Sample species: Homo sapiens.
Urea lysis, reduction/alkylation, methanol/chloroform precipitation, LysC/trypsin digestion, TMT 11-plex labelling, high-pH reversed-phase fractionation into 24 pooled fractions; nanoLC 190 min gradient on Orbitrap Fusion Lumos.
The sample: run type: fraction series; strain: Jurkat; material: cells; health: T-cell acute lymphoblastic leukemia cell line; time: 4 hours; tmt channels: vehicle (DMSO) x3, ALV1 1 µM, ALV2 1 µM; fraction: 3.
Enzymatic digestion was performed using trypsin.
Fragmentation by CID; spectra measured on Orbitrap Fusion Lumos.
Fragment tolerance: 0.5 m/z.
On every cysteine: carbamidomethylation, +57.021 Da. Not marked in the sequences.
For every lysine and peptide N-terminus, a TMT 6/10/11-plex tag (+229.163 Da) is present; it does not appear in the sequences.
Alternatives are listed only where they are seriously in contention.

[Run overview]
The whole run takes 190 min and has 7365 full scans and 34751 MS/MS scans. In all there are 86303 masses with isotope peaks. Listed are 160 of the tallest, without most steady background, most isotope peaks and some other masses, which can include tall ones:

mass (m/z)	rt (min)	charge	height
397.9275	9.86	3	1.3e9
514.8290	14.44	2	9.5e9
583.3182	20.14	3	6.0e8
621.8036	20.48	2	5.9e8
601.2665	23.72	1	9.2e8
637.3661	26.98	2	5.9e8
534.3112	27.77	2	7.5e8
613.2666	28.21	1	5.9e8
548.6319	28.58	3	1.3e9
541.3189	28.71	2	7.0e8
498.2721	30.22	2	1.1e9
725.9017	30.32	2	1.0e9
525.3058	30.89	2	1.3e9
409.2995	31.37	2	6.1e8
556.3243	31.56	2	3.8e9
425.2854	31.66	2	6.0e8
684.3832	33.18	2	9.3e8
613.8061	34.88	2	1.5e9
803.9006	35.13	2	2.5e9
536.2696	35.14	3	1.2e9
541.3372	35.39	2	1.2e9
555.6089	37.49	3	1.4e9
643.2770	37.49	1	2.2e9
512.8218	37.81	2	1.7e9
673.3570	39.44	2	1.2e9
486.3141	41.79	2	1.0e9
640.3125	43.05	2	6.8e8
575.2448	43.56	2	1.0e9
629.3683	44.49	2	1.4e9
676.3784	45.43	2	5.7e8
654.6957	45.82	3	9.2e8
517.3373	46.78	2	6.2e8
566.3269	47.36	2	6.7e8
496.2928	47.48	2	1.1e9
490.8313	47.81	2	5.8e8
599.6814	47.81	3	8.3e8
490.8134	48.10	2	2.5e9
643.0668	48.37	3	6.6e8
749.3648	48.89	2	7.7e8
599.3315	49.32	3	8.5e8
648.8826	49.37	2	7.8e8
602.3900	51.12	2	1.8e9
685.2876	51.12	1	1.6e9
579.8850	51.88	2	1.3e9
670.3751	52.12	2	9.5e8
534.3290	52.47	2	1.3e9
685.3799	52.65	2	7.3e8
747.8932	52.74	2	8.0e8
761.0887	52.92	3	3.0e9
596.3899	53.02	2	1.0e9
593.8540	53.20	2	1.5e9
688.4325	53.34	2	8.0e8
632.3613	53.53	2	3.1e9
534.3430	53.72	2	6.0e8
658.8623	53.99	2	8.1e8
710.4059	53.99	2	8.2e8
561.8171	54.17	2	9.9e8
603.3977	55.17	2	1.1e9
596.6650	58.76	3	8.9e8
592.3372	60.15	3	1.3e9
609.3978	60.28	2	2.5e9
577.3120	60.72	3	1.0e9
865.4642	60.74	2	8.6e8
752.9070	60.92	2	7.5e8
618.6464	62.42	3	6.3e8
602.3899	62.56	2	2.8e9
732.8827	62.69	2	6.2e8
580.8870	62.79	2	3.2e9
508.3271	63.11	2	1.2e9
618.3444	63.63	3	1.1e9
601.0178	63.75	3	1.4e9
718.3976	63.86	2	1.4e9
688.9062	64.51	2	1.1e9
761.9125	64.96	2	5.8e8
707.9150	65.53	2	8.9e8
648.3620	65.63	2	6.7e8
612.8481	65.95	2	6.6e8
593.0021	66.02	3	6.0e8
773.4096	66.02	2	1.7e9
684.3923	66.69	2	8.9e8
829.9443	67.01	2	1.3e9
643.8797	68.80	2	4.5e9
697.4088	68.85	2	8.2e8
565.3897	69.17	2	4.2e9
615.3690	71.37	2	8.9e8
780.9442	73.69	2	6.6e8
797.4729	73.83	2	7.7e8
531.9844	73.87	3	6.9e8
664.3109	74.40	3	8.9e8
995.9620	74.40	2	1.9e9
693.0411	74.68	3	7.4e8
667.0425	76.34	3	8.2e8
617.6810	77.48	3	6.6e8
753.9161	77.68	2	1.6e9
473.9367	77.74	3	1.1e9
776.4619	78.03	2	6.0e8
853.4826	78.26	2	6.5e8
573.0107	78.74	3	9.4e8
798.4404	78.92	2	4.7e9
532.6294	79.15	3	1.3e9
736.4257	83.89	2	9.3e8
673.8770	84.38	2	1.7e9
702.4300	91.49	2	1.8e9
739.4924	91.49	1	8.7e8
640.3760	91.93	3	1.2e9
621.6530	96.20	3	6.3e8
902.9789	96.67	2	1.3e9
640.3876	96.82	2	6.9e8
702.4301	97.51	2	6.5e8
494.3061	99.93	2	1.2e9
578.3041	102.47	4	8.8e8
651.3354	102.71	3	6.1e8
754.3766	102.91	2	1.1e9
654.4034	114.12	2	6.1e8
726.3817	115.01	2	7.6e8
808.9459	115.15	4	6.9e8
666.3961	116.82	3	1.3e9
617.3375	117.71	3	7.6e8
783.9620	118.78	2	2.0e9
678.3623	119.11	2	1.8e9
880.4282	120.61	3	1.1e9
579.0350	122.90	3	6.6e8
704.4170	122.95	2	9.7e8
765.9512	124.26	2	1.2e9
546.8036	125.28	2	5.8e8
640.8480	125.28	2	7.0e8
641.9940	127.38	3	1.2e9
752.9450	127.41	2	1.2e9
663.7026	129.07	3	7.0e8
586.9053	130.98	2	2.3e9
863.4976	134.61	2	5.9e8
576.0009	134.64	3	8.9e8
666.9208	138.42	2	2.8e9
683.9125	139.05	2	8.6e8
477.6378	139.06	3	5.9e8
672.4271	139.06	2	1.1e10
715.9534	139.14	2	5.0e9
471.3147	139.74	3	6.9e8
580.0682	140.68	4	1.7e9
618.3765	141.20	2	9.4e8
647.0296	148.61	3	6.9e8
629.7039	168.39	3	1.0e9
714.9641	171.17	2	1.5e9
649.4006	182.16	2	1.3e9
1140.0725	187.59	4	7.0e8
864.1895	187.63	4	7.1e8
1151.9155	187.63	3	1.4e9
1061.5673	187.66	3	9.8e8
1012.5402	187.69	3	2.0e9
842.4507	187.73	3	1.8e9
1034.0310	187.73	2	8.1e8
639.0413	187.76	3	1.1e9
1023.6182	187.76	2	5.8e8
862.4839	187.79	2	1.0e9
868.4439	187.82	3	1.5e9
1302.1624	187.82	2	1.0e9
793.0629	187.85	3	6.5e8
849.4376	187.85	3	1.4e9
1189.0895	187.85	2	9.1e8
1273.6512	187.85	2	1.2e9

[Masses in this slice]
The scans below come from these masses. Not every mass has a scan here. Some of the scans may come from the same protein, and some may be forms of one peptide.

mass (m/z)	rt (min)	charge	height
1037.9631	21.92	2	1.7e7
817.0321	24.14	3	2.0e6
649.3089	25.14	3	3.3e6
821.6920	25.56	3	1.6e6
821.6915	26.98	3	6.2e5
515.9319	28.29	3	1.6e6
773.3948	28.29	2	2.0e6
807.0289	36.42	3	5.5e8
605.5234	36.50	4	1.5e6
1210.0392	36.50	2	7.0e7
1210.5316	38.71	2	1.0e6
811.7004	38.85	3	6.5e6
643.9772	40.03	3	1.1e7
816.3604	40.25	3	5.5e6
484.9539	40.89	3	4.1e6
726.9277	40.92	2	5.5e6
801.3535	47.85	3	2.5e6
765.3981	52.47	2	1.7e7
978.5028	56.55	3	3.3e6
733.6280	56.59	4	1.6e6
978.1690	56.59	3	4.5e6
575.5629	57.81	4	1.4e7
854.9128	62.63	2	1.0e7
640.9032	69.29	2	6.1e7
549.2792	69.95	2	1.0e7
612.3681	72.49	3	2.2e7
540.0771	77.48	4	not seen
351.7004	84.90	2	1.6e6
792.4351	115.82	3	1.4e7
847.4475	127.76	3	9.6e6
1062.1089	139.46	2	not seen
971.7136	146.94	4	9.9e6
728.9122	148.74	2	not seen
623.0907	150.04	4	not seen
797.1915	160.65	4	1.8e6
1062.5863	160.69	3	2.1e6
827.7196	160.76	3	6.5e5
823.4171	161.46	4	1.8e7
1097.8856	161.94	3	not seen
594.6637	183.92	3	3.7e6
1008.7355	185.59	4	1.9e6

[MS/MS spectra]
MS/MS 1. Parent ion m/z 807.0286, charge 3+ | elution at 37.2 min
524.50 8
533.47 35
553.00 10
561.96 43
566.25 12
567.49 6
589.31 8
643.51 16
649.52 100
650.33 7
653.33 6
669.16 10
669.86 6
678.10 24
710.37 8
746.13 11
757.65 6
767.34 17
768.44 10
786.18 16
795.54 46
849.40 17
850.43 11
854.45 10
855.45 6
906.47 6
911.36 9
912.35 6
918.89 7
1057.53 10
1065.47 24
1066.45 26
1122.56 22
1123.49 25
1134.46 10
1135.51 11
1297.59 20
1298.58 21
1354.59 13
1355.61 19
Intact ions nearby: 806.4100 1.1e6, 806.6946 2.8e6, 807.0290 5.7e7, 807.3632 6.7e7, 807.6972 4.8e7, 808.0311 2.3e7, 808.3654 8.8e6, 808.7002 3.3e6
Rank 1: NMGGPYGGGNYGPGGSGGSGGYGGR
Confidence: 0.99
Peaks accounted for: {"y13²⁺": 533.47, "y14²⁺": 561.96, "y6": 566.25, "b4": 589.31, "y15²⁺": 643.51, "b11²⁺": 649.52, "y7": 653.33, "b12²⁺": 678.10, "y8": 710.37, "b14-H2O²⁺": 746.13, "y18²⁺": 757.65, "y9": 767.34, "y9 13C": 768.44, "y19²⁺": 786.18, "b6": 849.40, "b6 13C": 850.43, "y10": 854.45, "b7": 906.47, "y11": 911.36, "y11 13C": 912.35, "y13": 1065.47, "b22²⁺": 1066.45, "y14": 1122.56, "b10": 1134.46, "b11": 1297.59, "b12": 1354.59}

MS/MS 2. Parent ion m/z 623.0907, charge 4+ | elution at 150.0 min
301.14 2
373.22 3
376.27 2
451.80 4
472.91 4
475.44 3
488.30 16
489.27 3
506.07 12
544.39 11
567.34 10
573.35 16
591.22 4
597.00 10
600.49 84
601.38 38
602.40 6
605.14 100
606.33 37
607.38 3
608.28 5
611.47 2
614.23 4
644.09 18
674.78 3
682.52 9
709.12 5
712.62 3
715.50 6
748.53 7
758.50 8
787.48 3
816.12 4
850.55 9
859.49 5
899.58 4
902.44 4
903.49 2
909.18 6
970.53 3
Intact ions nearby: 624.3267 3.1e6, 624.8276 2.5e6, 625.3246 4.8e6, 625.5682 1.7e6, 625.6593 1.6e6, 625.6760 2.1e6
Rank 1: unassigned

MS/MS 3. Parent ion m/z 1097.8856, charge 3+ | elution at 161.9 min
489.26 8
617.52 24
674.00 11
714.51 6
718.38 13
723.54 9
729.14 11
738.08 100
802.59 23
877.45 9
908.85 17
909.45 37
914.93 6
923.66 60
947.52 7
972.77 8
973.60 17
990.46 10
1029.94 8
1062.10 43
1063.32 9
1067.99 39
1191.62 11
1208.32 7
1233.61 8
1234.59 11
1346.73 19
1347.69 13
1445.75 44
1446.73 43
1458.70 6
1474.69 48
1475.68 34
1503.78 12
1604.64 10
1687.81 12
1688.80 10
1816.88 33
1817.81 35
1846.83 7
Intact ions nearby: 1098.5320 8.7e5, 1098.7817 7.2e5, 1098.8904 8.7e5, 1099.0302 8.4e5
Rank 1: IDQQYLNEIVGGQ[Deamidated]EPGEEDTQNDLK
Confidence: 0.35
Next best: IDQQYLNEIVGGQEPGEEDTQNDLK picked at isotope +1 [0.35]; IDQQYLN[Deamidated]EIVGGQEPGEEDTQNDLK [0.10]
Peaks accounted for (first sequence): {"y2": 489.26, "b8²⁺": 617.52, "b9²⁺": 674.00, "b4": 714.51, "y4": 718.38, "b10²⁺": 723.54, "y11²⁺": 738.08, "y12²⁺": 802.59, "b5": 877.45, "b14²⁺": 909.45, "y15-H2O²⁺": 914.93, "y15²⁺": 923.66, "y6": 947.52, "y16²⁺": 973.60, "b6": 990.46, "y17²⁺": 1029.94, "y8": 1191.62, "y20²⁺": 1208.32, "b8": 1233.61, "b9": 1346.73, "b9 13C": 1347.69, "b10": 1445.75, "b10 13C": 1446.73, "b24²⁺": 1458.70, "y11": 1474.69, "y11 13C": 1475.68, "y15": 1846.83}

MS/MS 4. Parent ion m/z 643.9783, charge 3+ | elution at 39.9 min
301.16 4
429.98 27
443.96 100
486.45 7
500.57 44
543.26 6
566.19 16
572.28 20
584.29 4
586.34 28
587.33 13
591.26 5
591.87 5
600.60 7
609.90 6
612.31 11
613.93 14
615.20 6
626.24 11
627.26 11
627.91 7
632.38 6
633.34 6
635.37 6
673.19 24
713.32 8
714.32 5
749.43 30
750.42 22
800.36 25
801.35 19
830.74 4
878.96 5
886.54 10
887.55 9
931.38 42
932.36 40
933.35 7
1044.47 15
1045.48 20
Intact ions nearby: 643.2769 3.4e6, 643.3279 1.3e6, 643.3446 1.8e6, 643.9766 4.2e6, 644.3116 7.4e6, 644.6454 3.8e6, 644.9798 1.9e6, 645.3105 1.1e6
Rank 1: VQEYHIMSSCYQR
Confidence: 0.99
Peaks accounted for: {"a1": 301.16, "b5²⁺": 443.96, "b6²⁺": 500.57, "b7²⁺": 566.19, "b3": 586.34, "b3 13C": 587.33, "y9²⁺": 591.26, "y4": 626.24, "y10²⁺": 673.19, "y5": 713.32, "y5 13C": 714.32, "b4": 749.43, "y6": 800.36, "b5": 886.54, "y7": 931.38, "y8": 1044.47}

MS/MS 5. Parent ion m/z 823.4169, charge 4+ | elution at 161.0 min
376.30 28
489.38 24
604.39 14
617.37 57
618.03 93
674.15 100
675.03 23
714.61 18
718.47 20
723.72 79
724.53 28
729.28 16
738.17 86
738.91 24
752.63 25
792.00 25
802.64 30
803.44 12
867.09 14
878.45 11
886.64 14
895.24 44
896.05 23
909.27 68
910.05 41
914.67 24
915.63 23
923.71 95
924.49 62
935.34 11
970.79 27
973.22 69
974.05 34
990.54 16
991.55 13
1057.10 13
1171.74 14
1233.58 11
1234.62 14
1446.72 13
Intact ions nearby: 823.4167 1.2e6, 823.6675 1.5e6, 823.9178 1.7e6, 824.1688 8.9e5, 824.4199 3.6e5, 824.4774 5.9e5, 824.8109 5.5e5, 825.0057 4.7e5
Rank 1: IDQQYLNEIVGGQEPGEEDTQNDLK
Confidence: 0.99
Peaks accounted for: {"y1": 376.30, "y2": 489.38, "y3": 604.39, "b8²⁺": 617.37, "b9²⁺": 674.15, "b4": 714.61, "y4": 718.47, "y11²⁺": 738.17, "y12²⁺": 802.64, "y14²⁺": 895.24, "b14²⁺": 909.27, "y15-H2O²⁺": 914.67, "y15²⁺": 923.71, "y16²⁺": 973.22, "b6": 990.54, "b6 13C": 991.55, "b8": 1233.58}

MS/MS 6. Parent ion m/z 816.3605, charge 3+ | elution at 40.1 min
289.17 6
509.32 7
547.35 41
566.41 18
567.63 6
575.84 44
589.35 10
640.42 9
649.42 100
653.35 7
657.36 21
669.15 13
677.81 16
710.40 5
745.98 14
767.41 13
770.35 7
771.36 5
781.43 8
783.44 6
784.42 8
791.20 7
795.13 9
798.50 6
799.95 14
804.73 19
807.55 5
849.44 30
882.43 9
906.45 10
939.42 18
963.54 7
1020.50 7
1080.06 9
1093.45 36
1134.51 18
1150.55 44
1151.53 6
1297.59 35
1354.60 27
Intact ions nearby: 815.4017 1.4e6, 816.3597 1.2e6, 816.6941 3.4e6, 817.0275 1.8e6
Relative to scan 1, this peptide measures about 28.00 Da heavier. Recurring here: that scan's b11, b11²⁺, b12, b12²⁺, y6, y7, y8 and y9. Moved by the same mass, divided by the ion's charge: scan 1's b22²⁺ to 1080.06, y10 to 882.43, y11 to 939.42, y13 to 1093.45, y13²⁺ to 547.35.
Rank 1: NMGGPYGGGNYGPGGS[Formyl]GGSGGYGGR
Confidence: 0.90
Peaks accounted for: {"y3": 289.17, "y5": 509.32, "y13²⁺": 547.35, "y6": 566.41, "y14²⁺": 575.84, "b4": 589.35, "b11²⁺": 649.42, "y7": 653.35, "y15²⁺": 657.36, "b12²⁺": 677.81, "y8": 710.40, "b14-H2O²⁺": 745.98, "y9": 767.41, "b15²⁺": 783.44, "y19²⁺": 799.95, "b6": 849.44, "y10": 882.43, "b7": 906.45, "y11": 939.42, "b8": 963.54, "b9": 1020.50, "b22²⁺": 1080.06, "y13": 1093.45, "b10": 1134.51, "y14": 1150.55, "y14 13C": 1151.53, "b11": 1297.59, "b12": 1354.60}

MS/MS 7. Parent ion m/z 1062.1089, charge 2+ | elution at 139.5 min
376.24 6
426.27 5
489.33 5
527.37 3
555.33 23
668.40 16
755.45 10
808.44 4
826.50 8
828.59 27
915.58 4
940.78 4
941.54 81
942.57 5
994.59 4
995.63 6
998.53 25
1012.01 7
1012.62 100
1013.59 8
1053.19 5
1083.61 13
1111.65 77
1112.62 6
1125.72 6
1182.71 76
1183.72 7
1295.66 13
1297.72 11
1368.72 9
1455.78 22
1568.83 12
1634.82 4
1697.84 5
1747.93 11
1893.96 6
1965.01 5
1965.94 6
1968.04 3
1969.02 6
Rank 1: PVEISADGLPSPNQLK
Confidence: 0.99
Peaks accounted for: {"y1": 376.24, "b2": 426.27, "y2": 489.33, "a3": 527.37, "b3": 555.33, "b4": 668.40, "b5": 755.45, "b6-H2O": 808.44, "b6": 826.50, "y5": 828.59, "y6": 915.58, "b7": 941.54, "b7 13C": 942.57, "y7-H2O": 994.59, "y7-NH3": 995.63, "b8": 998.53, "y7": 1012.62, "y7 13C": 1013.59, "precursor-H2O²⁺": 1053.19, "a9": 1083.61, "b9": 1111.65, "b9 13C": 1112.62, "y8": 1125.72, "y9": 1182.71, "y9 13C": 1183.72, "b11": 1295.66, "y10": 1297.72, "y11": 1368.72, "y12": 1455.78, "y13": 1568.83, "b14": 1634.82, "y14": 1697.84, "b15": 1747.93}

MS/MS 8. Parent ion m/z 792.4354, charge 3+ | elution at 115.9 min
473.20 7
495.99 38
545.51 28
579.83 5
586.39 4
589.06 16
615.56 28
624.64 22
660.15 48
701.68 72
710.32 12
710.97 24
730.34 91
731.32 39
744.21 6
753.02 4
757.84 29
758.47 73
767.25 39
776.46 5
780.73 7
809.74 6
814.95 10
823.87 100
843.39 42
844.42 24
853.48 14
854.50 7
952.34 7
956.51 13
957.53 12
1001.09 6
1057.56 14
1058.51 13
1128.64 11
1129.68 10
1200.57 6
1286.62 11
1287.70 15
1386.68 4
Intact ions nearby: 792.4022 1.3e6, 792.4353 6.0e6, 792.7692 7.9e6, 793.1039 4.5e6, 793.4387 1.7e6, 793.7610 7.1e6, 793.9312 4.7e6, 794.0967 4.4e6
Rank 1: QDLPGIHVSAATLLPEQGGSR
Confidence: 0.99
Peaks accounted for: {"b2": 473.20, "b7²⁺": 495.99, "b8²⁺": 545.51, "b3": 586.39, "b9²⁺": 589.06, "b10-H2O²⁺": 615.56, "b10²⁺": 624.64, "b11²⁺": 660.15, "b12-H2O²⁺": 701.68, "b12²⁺": 710.32, "y7": 730.34, "y7 13C": 731.32, "y15-H2O²⁺": 753.02, "b13-H2O²⁺": 757.84, "b13²⁺": 767.25, "b14-NH3²⁺ or b14-H2O²⁺": 814.95, "b14²⁺": 823.87, "y8": 843.39, "y8 13C": 844.42, "b6": 853.48, "b6 13C": 854.50, "y19²⁺": 952.34, "y9": 956.51, "y10": 1057.56, "y11": 1128.64, "y13": 1286.62}

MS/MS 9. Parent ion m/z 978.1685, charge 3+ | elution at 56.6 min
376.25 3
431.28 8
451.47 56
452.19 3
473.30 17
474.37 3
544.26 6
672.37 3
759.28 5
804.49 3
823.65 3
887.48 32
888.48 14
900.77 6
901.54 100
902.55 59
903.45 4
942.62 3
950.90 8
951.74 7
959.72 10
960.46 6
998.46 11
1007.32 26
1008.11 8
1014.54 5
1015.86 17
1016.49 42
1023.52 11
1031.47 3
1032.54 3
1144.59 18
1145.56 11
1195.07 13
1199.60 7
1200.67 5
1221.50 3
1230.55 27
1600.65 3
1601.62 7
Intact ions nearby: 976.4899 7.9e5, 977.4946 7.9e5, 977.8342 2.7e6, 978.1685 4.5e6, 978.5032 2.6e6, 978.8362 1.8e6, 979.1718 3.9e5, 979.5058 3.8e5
Rank 1: SNPGSSQPSGAGTSNSGSGALPPYAPK picked at isotope +1
Confidence: 0.65
Next best: SNPGSSQPSGAGTSN[Deamidated]SGSGALPPYAPK [0.25]
A deamidated peptide is hard to tell from a heavier isotope of the unmodified one.
Peaks accounted for (first sequence): {"y1": 376.25, "b2": 431.28, "y6²⁺": 451.47, "y2": 473.30, "y2 13C": 474.37, "y3": 544.26, "b5": 672.37, "b6": 759.28, "y5": 804.49, "b16²⁺": 823.65, "b7": 887.48, "b7 13C": 888.48, "y6": 901.54, "b20-H2O²⁺ or b20-NH3²⁺": 950.90, "b20²⁺": 959.72, "b21-H2O²⁺": 1007.32, "b21²⁺": 1015.86, "y20²⁺": 1023.52, "b24²⁺": 1195.07, "b11": 1199.60, "b11 13C": 1200.67, "b25²⁺": 1230.55}

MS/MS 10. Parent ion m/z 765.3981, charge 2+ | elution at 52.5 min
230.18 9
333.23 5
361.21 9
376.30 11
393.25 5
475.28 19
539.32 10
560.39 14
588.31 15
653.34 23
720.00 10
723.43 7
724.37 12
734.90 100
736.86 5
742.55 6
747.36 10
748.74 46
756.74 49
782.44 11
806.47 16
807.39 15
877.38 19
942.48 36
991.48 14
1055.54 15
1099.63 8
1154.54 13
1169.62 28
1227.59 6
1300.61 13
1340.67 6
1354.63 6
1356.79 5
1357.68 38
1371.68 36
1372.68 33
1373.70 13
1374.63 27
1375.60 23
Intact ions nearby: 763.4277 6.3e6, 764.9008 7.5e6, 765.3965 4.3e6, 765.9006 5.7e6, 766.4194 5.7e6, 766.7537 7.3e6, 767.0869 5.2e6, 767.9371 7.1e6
Rank 1: MNICENYK
Confidence: 0.99
Peaks accounted for: {"a1": 333.23, "b1": 361.21, "y1": 376.30, "b2": 475.28, "y2": 539.32, "a3": 560.39, "b3": 588.31, "y3": 653.34, "precursor-H2O²⁺": 756.74, "y4": 782.44, "b5": 877.38, "y5": 942.48, "b6": 991.48, "y6": 1055.54, "b7": 1154.54, "y7": 1169.62}

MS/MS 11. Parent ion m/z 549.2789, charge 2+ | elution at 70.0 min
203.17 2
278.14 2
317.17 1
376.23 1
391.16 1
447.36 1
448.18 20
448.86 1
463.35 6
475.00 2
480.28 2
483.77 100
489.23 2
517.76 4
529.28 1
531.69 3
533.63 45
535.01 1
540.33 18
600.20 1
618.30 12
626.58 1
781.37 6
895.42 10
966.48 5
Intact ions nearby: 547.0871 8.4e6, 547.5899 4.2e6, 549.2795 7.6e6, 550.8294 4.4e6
Rank 1: CVEYNAL
Confidence: 0.99
Peaks accounted for: {"y2": 203.17, "y3": 317.17, "y4-NH3": 463.35, "b2": 489.23, "precursor-H2O²⁺": 540.33, "b3": 618.30, "b4": 781.37, "b5": 895.42, "b6": 966.48}

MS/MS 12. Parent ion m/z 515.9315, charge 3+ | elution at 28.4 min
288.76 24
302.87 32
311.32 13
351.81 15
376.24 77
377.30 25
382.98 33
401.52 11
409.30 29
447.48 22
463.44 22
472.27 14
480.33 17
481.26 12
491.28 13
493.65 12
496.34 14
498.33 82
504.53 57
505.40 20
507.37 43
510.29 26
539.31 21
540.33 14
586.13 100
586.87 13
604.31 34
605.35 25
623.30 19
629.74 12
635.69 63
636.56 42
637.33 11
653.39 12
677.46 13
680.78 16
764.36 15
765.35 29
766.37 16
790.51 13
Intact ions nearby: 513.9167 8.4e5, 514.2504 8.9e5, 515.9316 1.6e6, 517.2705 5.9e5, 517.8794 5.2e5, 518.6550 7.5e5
Compared with scan 10, the neutral mass is about 15.99 Da heavier. Shared peaks include that scan's y1, y2 and y3. Moved by the same mass: scan 10's b2 to 491.28, b3 to 604.31.
Rank 1: M[Oxidation]NICENYK
Confidence: 0.99
Peaks accounted for: {"y1": 376.24, "b4²⁺": 382.98, "b5²⁺": 447.48, "b2": 491.28, "b6²⁺": 504.53, "y2": 539.31, "b7²⁺": 586.13, "b3": 604.31, "y3": 653.39, "b4": 764.36}

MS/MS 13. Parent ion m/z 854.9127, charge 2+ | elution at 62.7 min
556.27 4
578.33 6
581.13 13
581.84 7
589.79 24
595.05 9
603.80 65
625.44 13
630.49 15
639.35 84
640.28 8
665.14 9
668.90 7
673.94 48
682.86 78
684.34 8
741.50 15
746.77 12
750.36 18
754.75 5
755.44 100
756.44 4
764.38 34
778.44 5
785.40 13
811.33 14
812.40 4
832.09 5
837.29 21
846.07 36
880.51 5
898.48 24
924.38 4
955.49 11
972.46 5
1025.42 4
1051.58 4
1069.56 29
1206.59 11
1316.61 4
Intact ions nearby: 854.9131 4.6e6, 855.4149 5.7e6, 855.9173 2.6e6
Rank 1: YYQTIGNHASYY
Confidence: 0.99
Peaks accounted for: {"b2": 556.27, "b8²⁺": 603.80, "b9²⁺": 639.35, "y5": 640.28, "b10²⁺": 682.86, "b3": 684.34, "b11²⁺": 764.38, "b4": 785.40, "y7": 811.33, "y7 13C": 812.40, "precursor-H2O²⁺": 846.07, "b5-H2O": 880.51, "b5": 898.48, "y8": 924.38, "b6": 955.49, "y9": 1025.42, "b7-H2O": 1051.58, "b7": 1069.56, "b8": 1206.59, "y11": 1316.61}

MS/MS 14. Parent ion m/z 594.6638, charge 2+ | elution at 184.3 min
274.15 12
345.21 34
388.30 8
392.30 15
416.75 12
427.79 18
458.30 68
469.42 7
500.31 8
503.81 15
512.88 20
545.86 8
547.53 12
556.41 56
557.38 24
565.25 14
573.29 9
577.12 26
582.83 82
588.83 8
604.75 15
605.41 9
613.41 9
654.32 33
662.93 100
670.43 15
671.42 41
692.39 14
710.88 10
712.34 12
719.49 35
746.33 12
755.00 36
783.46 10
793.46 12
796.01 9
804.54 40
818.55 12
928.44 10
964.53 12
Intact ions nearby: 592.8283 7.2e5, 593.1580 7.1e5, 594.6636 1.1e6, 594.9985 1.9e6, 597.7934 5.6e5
Rank 1: unknown

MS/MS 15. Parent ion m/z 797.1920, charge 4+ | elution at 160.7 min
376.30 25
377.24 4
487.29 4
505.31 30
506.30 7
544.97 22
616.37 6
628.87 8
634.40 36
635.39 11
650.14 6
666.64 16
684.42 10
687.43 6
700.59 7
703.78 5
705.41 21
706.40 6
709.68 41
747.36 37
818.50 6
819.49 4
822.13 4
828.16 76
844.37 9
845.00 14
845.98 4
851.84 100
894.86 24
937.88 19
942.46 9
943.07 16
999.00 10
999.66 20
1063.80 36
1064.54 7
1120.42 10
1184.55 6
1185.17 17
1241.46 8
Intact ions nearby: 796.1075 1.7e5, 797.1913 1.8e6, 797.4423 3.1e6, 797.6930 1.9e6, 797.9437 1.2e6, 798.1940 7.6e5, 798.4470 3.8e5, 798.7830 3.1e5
Rank 1: EEDQKPLTSSNPVLELELAEEK
Confidence: 0.99
Peaks accounted for: {"y1": 376.30, "y1 13C": 377.24, "y2-H2O": 487.29, "y2": 505.31, "y2 13C": 506.30, "b5²⁺": 544.97, "y3-H2O": 616.37, "y3": 634.40, "y3 13C": 635.39, "b7²⁺": 650.14, "y4-H2O": 687.43, "b8²⁺": 700.59, "y4": 705.41, "y4 13C": 706.40, "y5": 818.50, "b11²⁺": 844.37, "b13²⁺": 942.46, "b14²⁺": 999.00, "b15²⁺": 1063.80, "b16²⁺": 1120.42, "b17²⁺": 1184.55, "b18²⁺": 1241.46}

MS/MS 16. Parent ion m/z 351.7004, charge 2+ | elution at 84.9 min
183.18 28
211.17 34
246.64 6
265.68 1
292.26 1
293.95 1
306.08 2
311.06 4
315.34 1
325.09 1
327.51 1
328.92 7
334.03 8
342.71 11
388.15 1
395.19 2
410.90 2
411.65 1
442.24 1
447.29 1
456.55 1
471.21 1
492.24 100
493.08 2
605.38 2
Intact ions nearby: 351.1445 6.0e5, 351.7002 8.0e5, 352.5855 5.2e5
Rank 1: no reliable match

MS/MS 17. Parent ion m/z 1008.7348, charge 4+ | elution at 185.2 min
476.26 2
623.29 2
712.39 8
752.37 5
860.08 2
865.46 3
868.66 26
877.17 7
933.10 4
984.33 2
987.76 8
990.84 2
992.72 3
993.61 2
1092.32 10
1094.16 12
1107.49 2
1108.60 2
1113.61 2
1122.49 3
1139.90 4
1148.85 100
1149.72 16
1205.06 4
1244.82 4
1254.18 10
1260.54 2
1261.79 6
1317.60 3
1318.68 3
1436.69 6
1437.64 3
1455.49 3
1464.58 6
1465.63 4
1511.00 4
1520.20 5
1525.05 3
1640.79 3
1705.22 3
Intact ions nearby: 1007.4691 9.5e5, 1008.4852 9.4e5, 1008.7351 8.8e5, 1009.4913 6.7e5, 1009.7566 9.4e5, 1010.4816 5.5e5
Rank 1: DNPGVPGNAGPPSHIIGDEEIPENCLEQLEM[Oxidation]GFPR picked at isotope +1
Confidence: 0.85
Peaks accounted for: {"y4": 476.26, "y5": 623.29, "b5": 712.39, "y6": 752.37, "y7": 865.46, "y14²⁺": 868.66, "b16²⁺": 877.17, "b20²⁺": 1092.32, "b10": 1108.60, "y9": 1122.49, "b21²⁺": 1148.85, "b23²⁺": 1261.79, "b26²⁺": 1455.49}

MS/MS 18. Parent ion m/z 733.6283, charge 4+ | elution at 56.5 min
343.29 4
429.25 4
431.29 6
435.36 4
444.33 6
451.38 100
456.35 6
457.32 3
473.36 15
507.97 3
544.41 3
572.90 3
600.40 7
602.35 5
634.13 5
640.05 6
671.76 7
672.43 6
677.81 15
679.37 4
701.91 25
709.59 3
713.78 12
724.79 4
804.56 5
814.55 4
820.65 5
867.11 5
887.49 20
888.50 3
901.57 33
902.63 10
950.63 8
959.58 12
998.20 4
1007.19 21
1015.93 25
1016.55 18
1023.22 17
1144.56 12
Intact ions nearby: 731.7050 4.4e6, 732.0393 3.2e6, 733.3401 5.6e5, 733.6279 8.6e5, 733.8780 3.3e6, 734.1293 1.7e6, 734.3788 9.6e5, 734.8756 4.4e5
Rank 1: SNPGSSQPSGAGTSNSGSGALPPYAPK
Confidence: 0.90
Peaks accounted for: {"b2": 431.29, "y6²⁺": 451.38, "y2-NH3": 456.35, "y2": 473.36, "y7²⁺": 507.97, "y3": 544.41, "b5": 672.43, "b13²⁺": 679.37, "b14-H2O²⁺": 713.78, "y5": 804.56, "b16-H2O²⁺": 814.55, "y16²⁺": 867.11, "b7": 887.49, "b7 13C": 888.50, "y6": 901.57, "b20-H2O²⁺": 950.63, "b20²⁺": 959.58, "b21-H2O²⁺": 1007.19, "b21²⁺": 1015.93, "y20²⁺": 1023.22}

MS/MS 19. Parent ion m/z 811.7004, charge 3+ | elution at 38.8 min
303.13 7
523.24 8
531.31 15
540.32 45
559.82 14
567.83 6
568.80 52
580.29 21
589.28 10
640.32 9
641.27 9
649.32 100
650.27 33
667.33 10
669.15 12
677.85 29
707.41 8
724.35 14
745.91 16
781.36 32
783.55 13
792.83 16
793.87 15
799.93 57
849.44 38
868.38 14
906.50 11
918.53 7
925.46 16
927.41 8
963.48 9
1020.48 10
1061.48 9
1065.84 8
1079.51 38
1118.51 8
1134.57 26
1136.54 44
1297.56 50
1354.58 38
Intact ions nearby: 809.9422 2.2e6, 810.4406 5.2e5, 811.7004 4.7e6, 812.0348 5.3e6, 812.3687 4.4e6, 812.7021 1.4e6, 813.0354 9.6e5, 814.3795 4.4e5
Relative to scan 1, this peptide measures about 14.02 Da heavier. The peaks in common include that scan's b4, b6, b7, b10, b11, b12 and b12²⁺. Shifted by that mass: that scan's y6 to 580.29, y7 to 667.33, y8 to 724.35, y9 to 781.36, y10 to 868.38.
Rank 1: NMGGPYGGGNYGPGGSGGSGGYGGR[Methyl]
Confidence: 0.85
Peaks accounted for: {"y3": 303.13, "y5": 523.24, "y13-H2O²⁺": 531.31, "y13²⁺": 540.32, "y14-H2O²⁺": 559.82, "b10²⁺": 567.83, "y14²⁺": 568.80, "y6": 580.29, "b4": 589.28, "y7-H2O or b11²⁺": 649.32, "y7": 667.33, "b12²⁺": 677.85, "y16²⁺": 707.41, "y8": 724.35, "b14-H2O²⁺": 745.91, "y9": 781.36, "b15²⁺": 783.55, "y19²⁺": 792.83, "b6": 849.44, "y10": 868.38, "b7": 906.50, "b19-H2O²⁺": 918.53, "y11": 925.46, "b19²⁺": 927.41, "b8": 963.48, "b9": 1020.48, "y13-H2O": 1061.48, "b22²⁺": 1065.84, "y13": 1079.51, "y14-H2O": 1118.51, "b10": 1134.57, "y14": 1136.54, "b11": 1297.56, "b12": 1354.58}

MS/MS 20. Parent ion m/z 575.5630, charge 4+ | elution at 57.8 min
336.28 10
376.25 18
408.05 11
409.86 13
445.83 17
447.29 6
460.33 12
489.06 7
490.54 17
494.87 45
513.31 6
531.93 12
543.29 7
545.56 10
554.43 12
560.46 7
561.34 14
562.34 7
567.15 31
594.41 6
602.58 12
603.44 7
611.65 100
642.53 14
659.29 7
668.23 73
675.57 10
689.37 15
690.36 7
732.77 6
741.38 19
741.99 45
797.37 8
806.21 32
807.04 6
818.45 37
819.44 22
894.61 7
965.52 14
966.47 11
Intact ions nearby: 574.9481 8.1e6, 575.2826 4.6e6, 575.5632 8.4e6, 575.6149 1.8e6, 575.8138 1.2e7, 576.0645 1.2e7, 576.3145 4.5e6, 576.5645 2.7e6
Rank 1: VMTQEFINQHTVEHK
Confidence: 0.99
Peaks accounted for: {"y1": 376.25, "y8³⁺": 408.05, "b5²⁺": 409.86, "y9³⁺": 445.83, "b2": 460.33, "y6²⁺": 490.54, "y10³⁺": 494.87, "y2": 513.31, "b3-H2O": 543.29, "y7-H2O²⁺": 545.56, "y7²⁺": 554.43, "b3": 561.34, "y8-H2O²⁺": 602.58, "y8²⁺": 611.65, "y3": 642.53, "y9²⁺": 668.23, "b4": 689.37, "b4 13C": 690.36, "y4 or y10²⁺": 741.38, "y11²⁺": 806.21, "b5": 818.45, "b5 13C": 819.44, "b6": 965.52}

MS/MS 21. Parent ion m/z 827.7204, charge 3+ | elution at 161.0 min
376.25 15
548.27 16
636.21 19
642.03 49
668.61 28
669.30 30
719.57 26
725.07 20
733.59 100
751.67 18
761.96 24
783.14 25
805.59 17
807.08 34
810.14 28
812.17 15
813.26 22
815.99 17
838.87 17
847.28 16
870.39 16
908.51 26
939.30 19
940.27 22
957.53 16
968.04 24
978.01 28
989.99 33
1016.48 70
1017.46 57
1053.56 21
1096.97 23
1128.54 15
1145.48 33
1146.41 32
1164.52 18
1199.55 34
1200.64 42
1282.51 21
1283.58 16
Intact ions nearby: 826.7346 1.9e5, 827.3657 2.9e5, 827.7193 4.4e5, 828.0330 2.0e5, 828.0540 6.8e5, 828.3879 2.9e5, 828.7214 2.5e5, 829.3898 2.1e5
Rank 1: FMQFSSLEHEGEYYMTPR
Confidence: 0.90
Peaks accounted for: {"b3": 636.21, "y10²⁺": 642.03, "b9²⁺": 669.30, "b10²⁺": 733.59, "b11²⁺": 761.96, "y6-NH3": 813.26, "b5": 870.39, "b6": 957.53, "y8": 1016.48, "y8 13C": 1017.46, "b16-NH3²⁺ or b16-H2O²⁺": 1096.97, "y9": 1145.48, "b8": 1199.55, "y10": 1282.51, "y10 13C": 1283.58}

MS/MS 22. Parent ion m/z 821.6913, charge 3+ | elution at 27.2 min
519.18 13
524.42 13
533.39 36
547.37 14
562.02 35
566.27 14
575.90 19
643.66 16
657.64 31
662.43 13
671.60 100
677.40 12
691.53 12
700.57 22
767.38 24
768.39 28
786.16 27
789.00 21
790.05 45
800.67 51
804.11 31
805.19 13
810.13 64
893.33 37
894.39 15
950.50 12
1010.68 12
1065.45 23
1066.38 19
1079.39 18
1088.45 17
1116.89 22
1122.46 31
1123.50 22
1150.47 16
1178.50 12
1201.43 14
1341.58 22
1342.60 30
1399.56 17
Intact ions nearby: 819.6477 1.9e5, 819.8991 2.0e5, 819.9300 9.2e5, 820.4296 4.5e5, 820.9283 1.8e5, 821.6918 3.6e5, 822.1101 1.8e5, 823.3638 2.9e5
Rank 1: no reliable match

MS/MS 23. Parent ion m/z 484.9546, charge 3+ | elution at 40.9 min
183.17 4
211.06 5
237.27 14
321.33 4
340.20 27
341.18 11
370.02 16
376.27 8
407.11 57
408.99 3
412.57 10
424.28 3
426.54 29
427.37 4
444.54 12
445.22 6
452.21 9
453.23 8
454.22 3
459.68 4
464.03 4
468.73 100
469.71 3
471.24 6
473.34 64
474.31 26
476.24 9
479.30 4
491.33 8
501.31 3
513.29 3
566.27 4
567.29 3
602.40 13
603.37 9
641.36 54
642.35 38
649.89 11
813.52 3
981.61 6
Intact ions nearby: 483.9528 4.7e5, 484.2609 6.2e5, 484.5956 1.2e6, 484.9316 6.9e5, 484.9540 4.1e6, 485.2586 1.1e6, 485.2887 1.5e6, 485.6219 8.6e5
Rank 1: DPAQPLEPK
Confidence: 0.99
Peaks accounted for: {"y2²⁺": 237.27, "b4²⁺": 321.33, "b5²⁺": 370.02, "y1": 376.27, "y5²⁺": 407.11, "b2-H2O": 424.28, "b6²⁺": 426.54, "y2": 473.34, "y2 13C": 474.31, "precursor-H2O³⁺": 479.30, "b3": 513.29, "y3": 602.40, "b4": 641.36}

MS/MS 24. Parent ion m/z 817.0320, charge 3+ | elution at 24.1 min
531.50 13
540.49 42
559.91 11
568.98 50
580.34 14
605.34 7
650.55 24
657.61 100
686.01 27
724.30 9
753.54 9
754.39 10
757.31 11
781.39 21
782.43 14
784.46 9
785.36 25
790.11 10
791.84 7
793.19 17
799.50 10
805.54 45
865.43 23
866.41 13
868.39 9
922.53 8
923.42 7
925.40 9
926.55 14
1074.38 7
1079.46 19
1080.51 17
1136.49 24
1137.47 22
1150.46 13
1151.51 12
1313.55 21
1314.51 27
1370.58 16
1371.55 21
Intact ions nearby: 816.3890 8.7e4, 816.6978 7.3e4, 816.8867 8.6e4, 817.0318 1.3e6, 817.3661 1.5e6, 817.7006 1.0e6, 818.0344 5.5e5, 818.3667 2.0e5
Rank 1: NM[Oxidation]GGPYGGGNYGPGGSGGSGGYGGR[Methyl]
Confidence: 0.35
Peaks accounted for: {"y13²⁺": 540.49, "y14-H2O²⁺": 559.91, "y14²⁺": 568.98, "y6": 580.34, "b4": 605.34, "y15²⁺": 650.55, "b11²⁺": 657.61, "b12²⁺": 686.01, "y8": 724.30, "y9": 781.39, "b15²⁺": 791.84, "y19²⁺": 793.19, "b6": 865.43, "b6 13C": 866.41, "y10": 868.39, "b7": 922.53, "y11": 925.40, "b19-H2O²⁺": 926.55, "b22²⁺": 1074.38, "y13": 1079.46, "y14": 1136.49, "b10": 1150.46, "b11": 1313.55, "b12": 1370.58}

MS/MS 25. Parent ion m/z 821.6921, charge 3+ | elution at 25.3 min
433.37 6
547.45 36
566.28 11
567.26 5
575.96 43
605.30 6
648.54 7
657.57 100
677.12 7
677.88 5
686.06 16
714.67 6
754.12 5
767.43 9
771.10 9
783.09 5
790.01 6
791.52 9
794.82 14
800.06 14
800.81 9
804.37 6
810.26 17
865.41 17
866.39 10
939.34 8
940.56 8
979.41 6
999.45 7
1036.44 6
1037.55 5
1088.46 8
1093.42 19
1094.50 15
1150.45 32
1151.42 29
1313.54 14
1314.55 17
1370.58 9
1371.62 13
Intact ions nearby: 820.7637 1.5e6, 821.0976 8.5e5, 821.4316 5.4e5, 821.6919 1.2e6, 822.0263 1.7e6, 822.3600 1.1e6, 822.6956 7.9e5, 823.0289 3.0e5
Rank 1: NM[Oxidation]GGPYGGGNYGPGGS[Formyl]GGSGGYGGR
Confidence: 0.35
Next best: NM[Oxidation]GGPYGGGNYGPGGSGGS[Formyl]GGYGGR [0.05]
Positional isomers that this scan does not fully resolve.
Peaks accounted for (first sequence): {"y13²⁺": 547.45, "y6": 566.28, "y6 13C": 567.26, "y14²⁺": 575.96, "b4": 605.30, "y15²⁺": 657.57, "b12²⁺": 686.06, "y9": 767.43, "y18²⁺": 771.10, "b15²⁺": 791.52, "y19²⁺": 800.06, "b6": 865.41, "b6 13C": 866.39, "y11": 939.34, "b19-H2O²⁺": 940.56, "b8": 979.41, "b9": 1036.44, "y13": 1093.42, "y13 13C": 1094.50, "y14 or b10": 1150.45, "y15 or b11": 1313.54, "b12": 1370.58}

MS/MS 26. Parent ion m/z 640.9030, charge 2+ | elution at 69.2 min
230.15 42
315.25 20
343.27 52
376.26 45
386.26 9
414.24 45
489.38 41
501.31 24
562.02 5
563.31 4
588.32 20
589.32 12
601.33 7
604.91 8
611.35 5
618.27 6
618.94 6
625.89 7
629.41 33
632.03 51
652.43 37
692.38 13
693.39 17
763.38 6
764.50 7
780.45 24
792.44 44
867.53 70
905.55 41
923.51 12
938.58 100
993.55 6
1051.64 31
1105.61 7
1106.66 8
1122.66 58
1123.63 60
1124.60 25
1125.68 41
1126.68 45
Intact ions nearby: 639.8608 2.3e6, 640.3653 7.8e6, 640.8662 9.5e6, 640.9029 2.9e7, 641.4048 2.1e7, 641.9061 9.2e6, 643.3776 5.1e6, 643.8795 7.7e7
Rank 1: LASQYLK
Confidence: 0.99
Peaks accounted for: {"a1": 315.25, "b1": 343.27, "y1": 376.26, "a2": 386.26, "b2": 414.24, "y2": 489.38, "b3": 501.31, "a4": 601.33, "b4-H2O": 611.35, "b4": 629.41, "precursor-H2O²⁺": 632.03, "y3": 652.43, "y4-NH3": 763.38, "a5": 764.50, "y4": 780.45, "b5": 792.44, "y5": 867.53, "b6": 905.55, "y6": 938.58}

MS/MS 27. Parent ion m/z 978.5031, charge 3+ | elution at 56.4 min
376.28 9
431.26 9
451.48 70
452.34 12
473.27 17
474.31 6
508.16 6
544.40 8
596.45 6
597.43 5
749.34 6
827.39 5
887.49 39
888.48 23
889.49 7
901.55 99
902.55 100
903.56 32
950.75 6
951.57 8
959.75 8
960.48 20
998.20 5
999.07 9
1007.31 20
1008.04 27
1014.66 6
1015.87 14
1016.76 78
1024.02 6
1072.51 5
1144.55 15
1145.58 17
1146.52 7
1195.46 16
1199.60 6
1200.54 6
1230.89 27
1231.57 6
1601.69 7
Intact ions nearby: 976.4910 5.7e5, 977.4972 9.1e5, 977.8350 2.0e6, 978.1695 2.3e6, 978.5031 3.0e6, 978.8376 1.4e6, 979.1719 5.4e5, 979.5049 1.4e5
Rank 1: SNPGSSQPSGAGTSNSGSGALPPYAPK picked at isotope +2
Confidence: 0.85
Peaks accounted for: {"y1": 376.28, "b2": 431.26, "y6²⁺": 451.48, "y2": 473.27, "y2 13C": 474.31, "y3": 544.40, "b7": 887.49, "b7 13C": 888.48, "y6": 901.55, "y17²⁺": 902.55, "b20²⁺": 959.75, "y7": 1014.66, "b21²⁺": 1015.87, "b11": 1199.60}

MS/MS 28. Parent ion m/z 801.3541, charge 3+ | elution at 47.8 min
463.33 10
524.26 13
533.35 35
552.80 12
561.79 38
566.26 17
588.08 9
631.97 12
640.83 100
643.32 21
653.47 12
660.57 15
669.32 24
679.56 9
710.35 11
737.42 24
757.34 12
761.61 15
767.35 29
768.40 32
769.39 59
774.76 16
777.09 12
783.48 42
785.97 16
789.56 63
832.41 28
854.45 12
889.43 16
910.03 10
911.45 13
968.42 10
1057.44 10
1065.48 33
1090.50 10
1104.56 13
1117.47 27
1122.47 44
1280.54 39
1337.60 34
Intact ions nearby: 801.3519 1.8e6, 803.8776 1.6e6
Compared with scan 1, this peptide measures about 17.02 Da lighter. Shared peaks include scan 1's y11, y13, y13²⁺, y14, y14²⁺, y15²⁺, y18²⁺ and y19²⁺. Moved by the same mass, divided by the ion's charge: scan 1's b6 to 832.41, b7 to 889.43, b10 to 1117.47, b11 to 1280.54, b11²⁺ to 640.83.
Rank 1: N[Ammonia-loss]MGGPYGGGNYGPGGSGGSGGYGGR
Confidence: 0.60
Peaks accounted for: {"y13-H2O²⁺": 524.26, "y13²⁺": 533.35, "y14-H2O²⁺": 552.80, "y14²⁺": 561.79, "y6": 566.26, "b11²⁺": 640.83, "y15²⁺": 643.32, "b5 or b12²⁺": 669.32, "y8": 710.35, "b14-H2O²⁺": 737.42, "y18²⁺": 757.34, "y9": 767.35, "b15²⁺": 774.76, "y19²⁺": 785.97, "b6": 832.41, "y10": 854.45, "b7": 889.43, "b19-H2O²⁺": 910.03, "y11": 911.45, "y12": 968.42, "b22²⁺": 1057.44, "y13": 1065.48, "b10": 1117.47, "y14": 1122.47, "b11": 1280.54, "b12": 1337.60}

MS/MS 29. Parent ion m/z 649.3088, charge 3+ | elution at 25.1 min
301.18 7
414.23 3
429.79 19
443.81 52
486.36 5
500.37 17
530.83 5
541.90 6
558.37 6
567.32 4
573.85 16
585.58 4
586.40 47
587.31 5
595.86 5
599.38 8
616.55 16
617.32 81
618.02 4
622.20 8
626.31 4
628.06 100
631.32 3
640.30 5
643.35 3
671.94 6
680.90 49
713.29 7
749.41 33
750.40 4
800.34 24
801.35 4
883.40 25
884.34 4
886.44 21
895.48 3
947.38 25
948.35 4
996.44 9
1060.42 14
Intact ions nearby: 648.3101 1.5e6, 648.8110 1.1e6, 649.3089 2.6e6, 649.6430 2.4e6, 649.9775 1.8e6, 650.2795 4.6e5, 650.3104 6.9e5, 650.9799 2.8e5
Against scan 4, the neutral mass is about 15.99 Da heavier. Shared peaks include scan 4's b3, b4, b5²⁺, b6²⁺, y4, y5 and y6. Shifted by that mass, divided by the ion's charge: scan 4's b7²⁺ to 573.85, y7 to 947.38, y8 to 1060.42, y9²⁺ to 599.38, y10²⁺ to 680.90.
Rank 1: VQEYHIM[Oxidation]SSCYQR
Confidence: 0.99
Peaks accounted for: {"a1": 301.18, "b5²⁺": 443.81, "b6²⁺": 500.37, "y8²⁺": 530.83, "a3": 558.37, "b7²⁺": 573.85, "b3": 586.40, "b3 13C": 587.31, "y9²⁺": 599.38, "b8²⁺": 617.32, "y4": 626.31, "precursor-H2O³⁺": 643.35, "y10-H2O²⁺": 671.94, "y10²⁺": 680.90, "y5": 713.29, "b4": 749.41, "b4 13C": 750.40, "y6": 800.34, "y6 13C": 801.35, "b5 or b12²⁺": 886.44, "y7": 947.38, "y7 13C": 948.35, "y8": 1060.42}

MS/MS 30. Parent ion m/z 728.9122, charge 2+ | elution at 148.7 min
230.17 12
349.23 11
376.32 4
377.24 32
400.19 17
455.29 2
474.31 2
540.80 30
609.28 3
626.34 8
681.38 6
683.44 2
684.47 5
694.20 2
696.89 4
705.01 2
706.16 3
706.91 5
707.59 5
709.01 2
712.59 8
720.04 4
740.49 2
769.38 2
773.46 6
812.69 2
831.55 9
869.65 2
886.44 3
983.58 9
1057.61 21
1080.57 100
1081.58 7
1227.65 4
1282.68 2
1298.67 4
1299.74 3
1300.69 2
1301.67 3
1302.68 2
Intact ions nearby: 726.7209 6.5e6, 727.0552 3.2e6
Rank 1: FPPLFPEGPAR
Confidence: 0.99
Peaks accounted for: {"a1": 349.23, "b1": 377.24, "y4": 400.19, "b2": 474.31, "y10²⁺": 540.80, "y6-NH3": 609.28, "y6": 626.34, "b4": 684.47, "precursor-H2O²⁺": 720.04, "y7": 773.46, "b5": 831.55, "y8": 886.44, "y9": 983.58, "b7": 1057.61, "y10": 1080.57, "y10 13C": 1081.58, "b10": 1282.68}

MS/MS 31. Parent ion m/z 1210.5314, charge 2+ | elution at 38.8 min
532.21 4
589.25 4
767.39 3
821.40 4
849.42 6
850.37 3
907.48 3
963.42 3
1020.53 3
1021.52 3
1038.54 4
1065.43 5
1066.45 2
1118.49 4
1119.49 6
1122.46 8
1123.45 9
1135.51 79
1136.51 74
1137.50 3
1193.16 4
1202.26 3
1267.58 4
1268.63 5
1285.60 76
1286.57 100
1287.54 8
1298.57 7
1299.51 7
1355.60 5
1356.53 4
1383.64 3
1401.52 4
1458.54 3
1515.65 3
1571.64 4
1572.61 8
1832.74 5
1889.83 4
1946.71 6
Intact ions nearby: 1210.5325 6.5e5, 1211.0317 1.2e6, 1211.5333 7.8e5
Against scan 1, this peptide measures about 0.98 Da heavier. The peaks in common include that scan's b4, b6, y9, y13 and y14.
Rank 1: NMGGPYGGGN[Deamidated]YGPGGSGGSGGYGGR
Confidence: 0.90
Peaks accounted for: {"b3": 532.21, "b4": 589.25, "y9": 767.39, "a6": 821.40, "b6": 849.42, "b6 13C": 850.37, "y21-H2O²⁺": 907.48, "b8": 963.42, "b9": 1020.53, "y13": 1065.43, "y13 13C": 1066.45, "b10-NH3": 1118.49, "y14": 1122.46, "b24²⁺": 1123.45, "b10": 1135.51, "y15-H2O": 1267.58, "y15-NH3": 1268.63, "y15": 1285.60, "b11": 1298.57, "b11 13C": 1299.51, "b12": 1355.60, "b12 13C": 1356.53, "y16-NH3": 1383.64, "y19": 1571.64}

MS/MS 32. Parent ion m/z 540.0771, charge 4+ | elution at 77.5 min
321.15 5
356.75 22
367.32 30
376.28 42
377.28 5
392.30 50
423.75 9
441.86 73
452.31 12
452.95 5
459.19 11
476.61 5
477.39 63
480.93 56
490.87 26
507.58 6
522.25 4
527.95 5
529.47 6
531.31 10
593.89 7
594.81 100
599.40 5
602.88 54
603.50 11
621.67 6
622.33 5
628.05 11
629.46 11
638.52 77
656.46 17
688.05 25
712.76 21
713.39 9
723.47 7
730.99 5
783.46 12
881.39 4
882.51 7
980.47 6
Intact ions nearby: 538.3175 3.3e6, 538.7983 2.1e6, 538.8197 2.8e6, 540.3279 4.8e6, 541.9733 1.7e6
Rank 1: SPGVAAAVAEDGGLKK
Confidence: 0.99
Peaks accounted for: {"b6²⁺": 356.75, "y2²⁺": 367.32, "y1": 376.28, "y1 13C": 377.28, "b7²⁺": 392.30, "y3²⁺": 423.75, "b8²⁺": 441.86, "y4²⁺": 452.31, "y9³⁺": 459.19, "b9²⁺": 477.39, "y5²⁺": 480.93, "b11²⁺": 599.40, "y7²⁺": 602.88, "b12²⁺": 628.05, "y8-H2O²⁺": 629.46, "y8²⁺": 638.52, "b13²⁺": 656.46, "y9²⁺": 688.05, "b14²⁺": 712.76, "y10²⁺": 723.47, "b7": 783.46, "b8": 882.51}

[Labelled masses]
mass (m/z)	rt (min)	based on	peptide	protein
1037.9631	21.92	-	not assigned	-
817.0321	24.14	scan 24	NM[Oxidation]GGPYGGGNYGPGGSGGSGGYGGR[Methyl] (only a guess)	HNRNPA2B1, if the peptide is right
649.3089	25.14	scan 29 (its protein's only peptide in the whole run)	VQEYHIM[Oxidation]SSCYQR	FANCD2 (rests on one peptide)
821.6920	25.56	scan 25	NM[Oxidation]GGPYGGGNYGPGGS[Formyl]GGSGGYGGR (only a guess)	HNRNPA2B1, if the peptide is right
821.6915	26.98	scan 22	not assigned	-
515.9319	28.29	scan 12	M[Oxidation]NICENYK	FCHSD2
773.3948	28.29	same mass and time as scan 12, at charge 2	M[Oxidation]NICENYK	FCHSD2
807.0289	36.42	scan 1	NMGGPYGGGNYGPGGSGGSGGYGGR	HNRNPA2B1
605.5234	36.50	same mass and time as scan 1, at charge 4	NMGGPYGGGNYGPGGSGGSGGYGGR	HNRNPA2B1
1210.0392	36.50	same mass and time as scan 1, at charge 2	NMGGPYGGGNYGPGGSGGSGGYGGR	HNRNPA2B1
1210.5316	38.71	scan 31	NMGGPYGGGN[Deamidated]YGPGGSGGSGGYGGR	HNRNPA2B1
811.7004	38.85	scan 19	NMGGPYGGGNYGPGGSGGSGGYGGR[Methyl]	HNRNPA2B1
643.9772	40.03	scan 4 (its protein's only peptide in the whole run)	VQEYHIMSSCYQR	FANCD2 (rests on one peptide)
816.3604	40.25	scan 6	NMGGPYGGGNYGPGGS[Formyl]GGSGGYGGR	HNRNPA2B1
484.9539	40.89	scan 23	DPAQPLEPK	SYNJ1
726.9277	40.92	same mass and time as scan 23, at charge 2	DPAQPLEPK	SYNJ1
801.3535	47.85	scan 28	N[Ammonia-loss]MGGPYGGGNYGPGGSGGSGGYGGR (uncertain)	HNRNPA2B1, if the peptide is right
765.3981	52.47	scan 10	MNICENYK	FCHSD2
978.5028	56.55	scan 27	SNPGSSQPSGAGTSNSGSGALPPYAPK picked at isotope +2	ZC3H6
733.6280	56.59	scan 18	SNPGSSQPSGAGTSNSGSGALPPYAPK	ZC3H6
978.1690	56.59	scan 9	SNPGSSQPSGAGTSNSGSGALPPYAPK picked at isotope +1 (uncertain)	ZC3H6
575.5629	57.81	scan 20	VMTQEFINQHTVEHK	ZC3H6
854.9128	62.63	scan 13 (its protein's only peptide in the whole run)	YYQTIGNHASYY	PSMD13 (rests on one peptide)
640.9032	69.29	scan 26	LASQYLK	FCHSD2
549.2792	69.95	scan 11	CVEYNAL	PRPF18
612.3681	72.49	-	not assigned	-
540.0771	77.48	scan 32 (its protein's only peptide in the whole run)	SPGVAAAVAEDGGLKK	DCUN1D5 (rests on one peptide)
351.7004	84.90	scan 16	not assigned	-
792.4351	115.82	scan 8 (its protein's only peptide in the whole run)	QDLPGIHVSAATLLPEQGGSR	PLEKHG2 (rests on one peptide)
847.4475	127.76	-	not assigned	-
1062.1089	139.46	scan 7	PVEISADGLPSPNQLK	PLCG1
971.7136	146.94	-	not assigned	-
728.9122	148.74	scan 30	FPPLFPEGPAR	POLE
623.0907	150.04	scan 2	not assigned	-
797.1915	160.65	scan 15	EEDQKPLTSSNPVLELELAEEK	PRPF18
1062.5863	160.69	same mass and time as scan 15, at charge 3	EEDQKPLTSSNPVLELELAEEK	PRPF18
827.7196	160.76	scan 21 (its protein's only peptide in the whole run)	FMQFSSLEHEGEYYMTPR	MICU2 (rests on one peptide)
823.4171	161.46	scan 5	IDQQYLNEIVGGQEPGEEDTQNDLK	PRPF18
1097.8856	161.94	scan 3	IDQQYLNEIVGGQ[Deamidated]EPGEEDTQNDLK (only a guess)	PRPF18, if the peptide is right
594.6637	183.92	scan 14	not assigned	-
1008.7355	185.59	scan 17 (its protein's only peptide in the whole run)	DNPGVPGNAGPPSHIIGDEEIPENCLEQLEM[Oxidation]GFPR picked at isotope +1	LRRC41 (rests on one peptide)

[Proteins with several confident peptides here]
- Scans 5, 11 and 15: 3 peptides of Pre-mRNA-splicing factor 18 (PRPF18, Q99633). These scans cover residues 53-74, 134-158 and 336-342 of its 342 residues. Scan 3 may belong here too.
- Scans 9, 18, 20 and 27: 2 peptides of Zinc finger CCCH domain-containing protein 6 (ZC3H6, P61129). These scans cover residues 259-273 and 1001-1027 of its 1189 residues.
- Scans 10, 12 and 26: 2 peptides of F-BAR and double SH3 domains protein 2 (FCHSD2, O94868). These scans cover residues 60-66 and 102-109 of its 740 residues.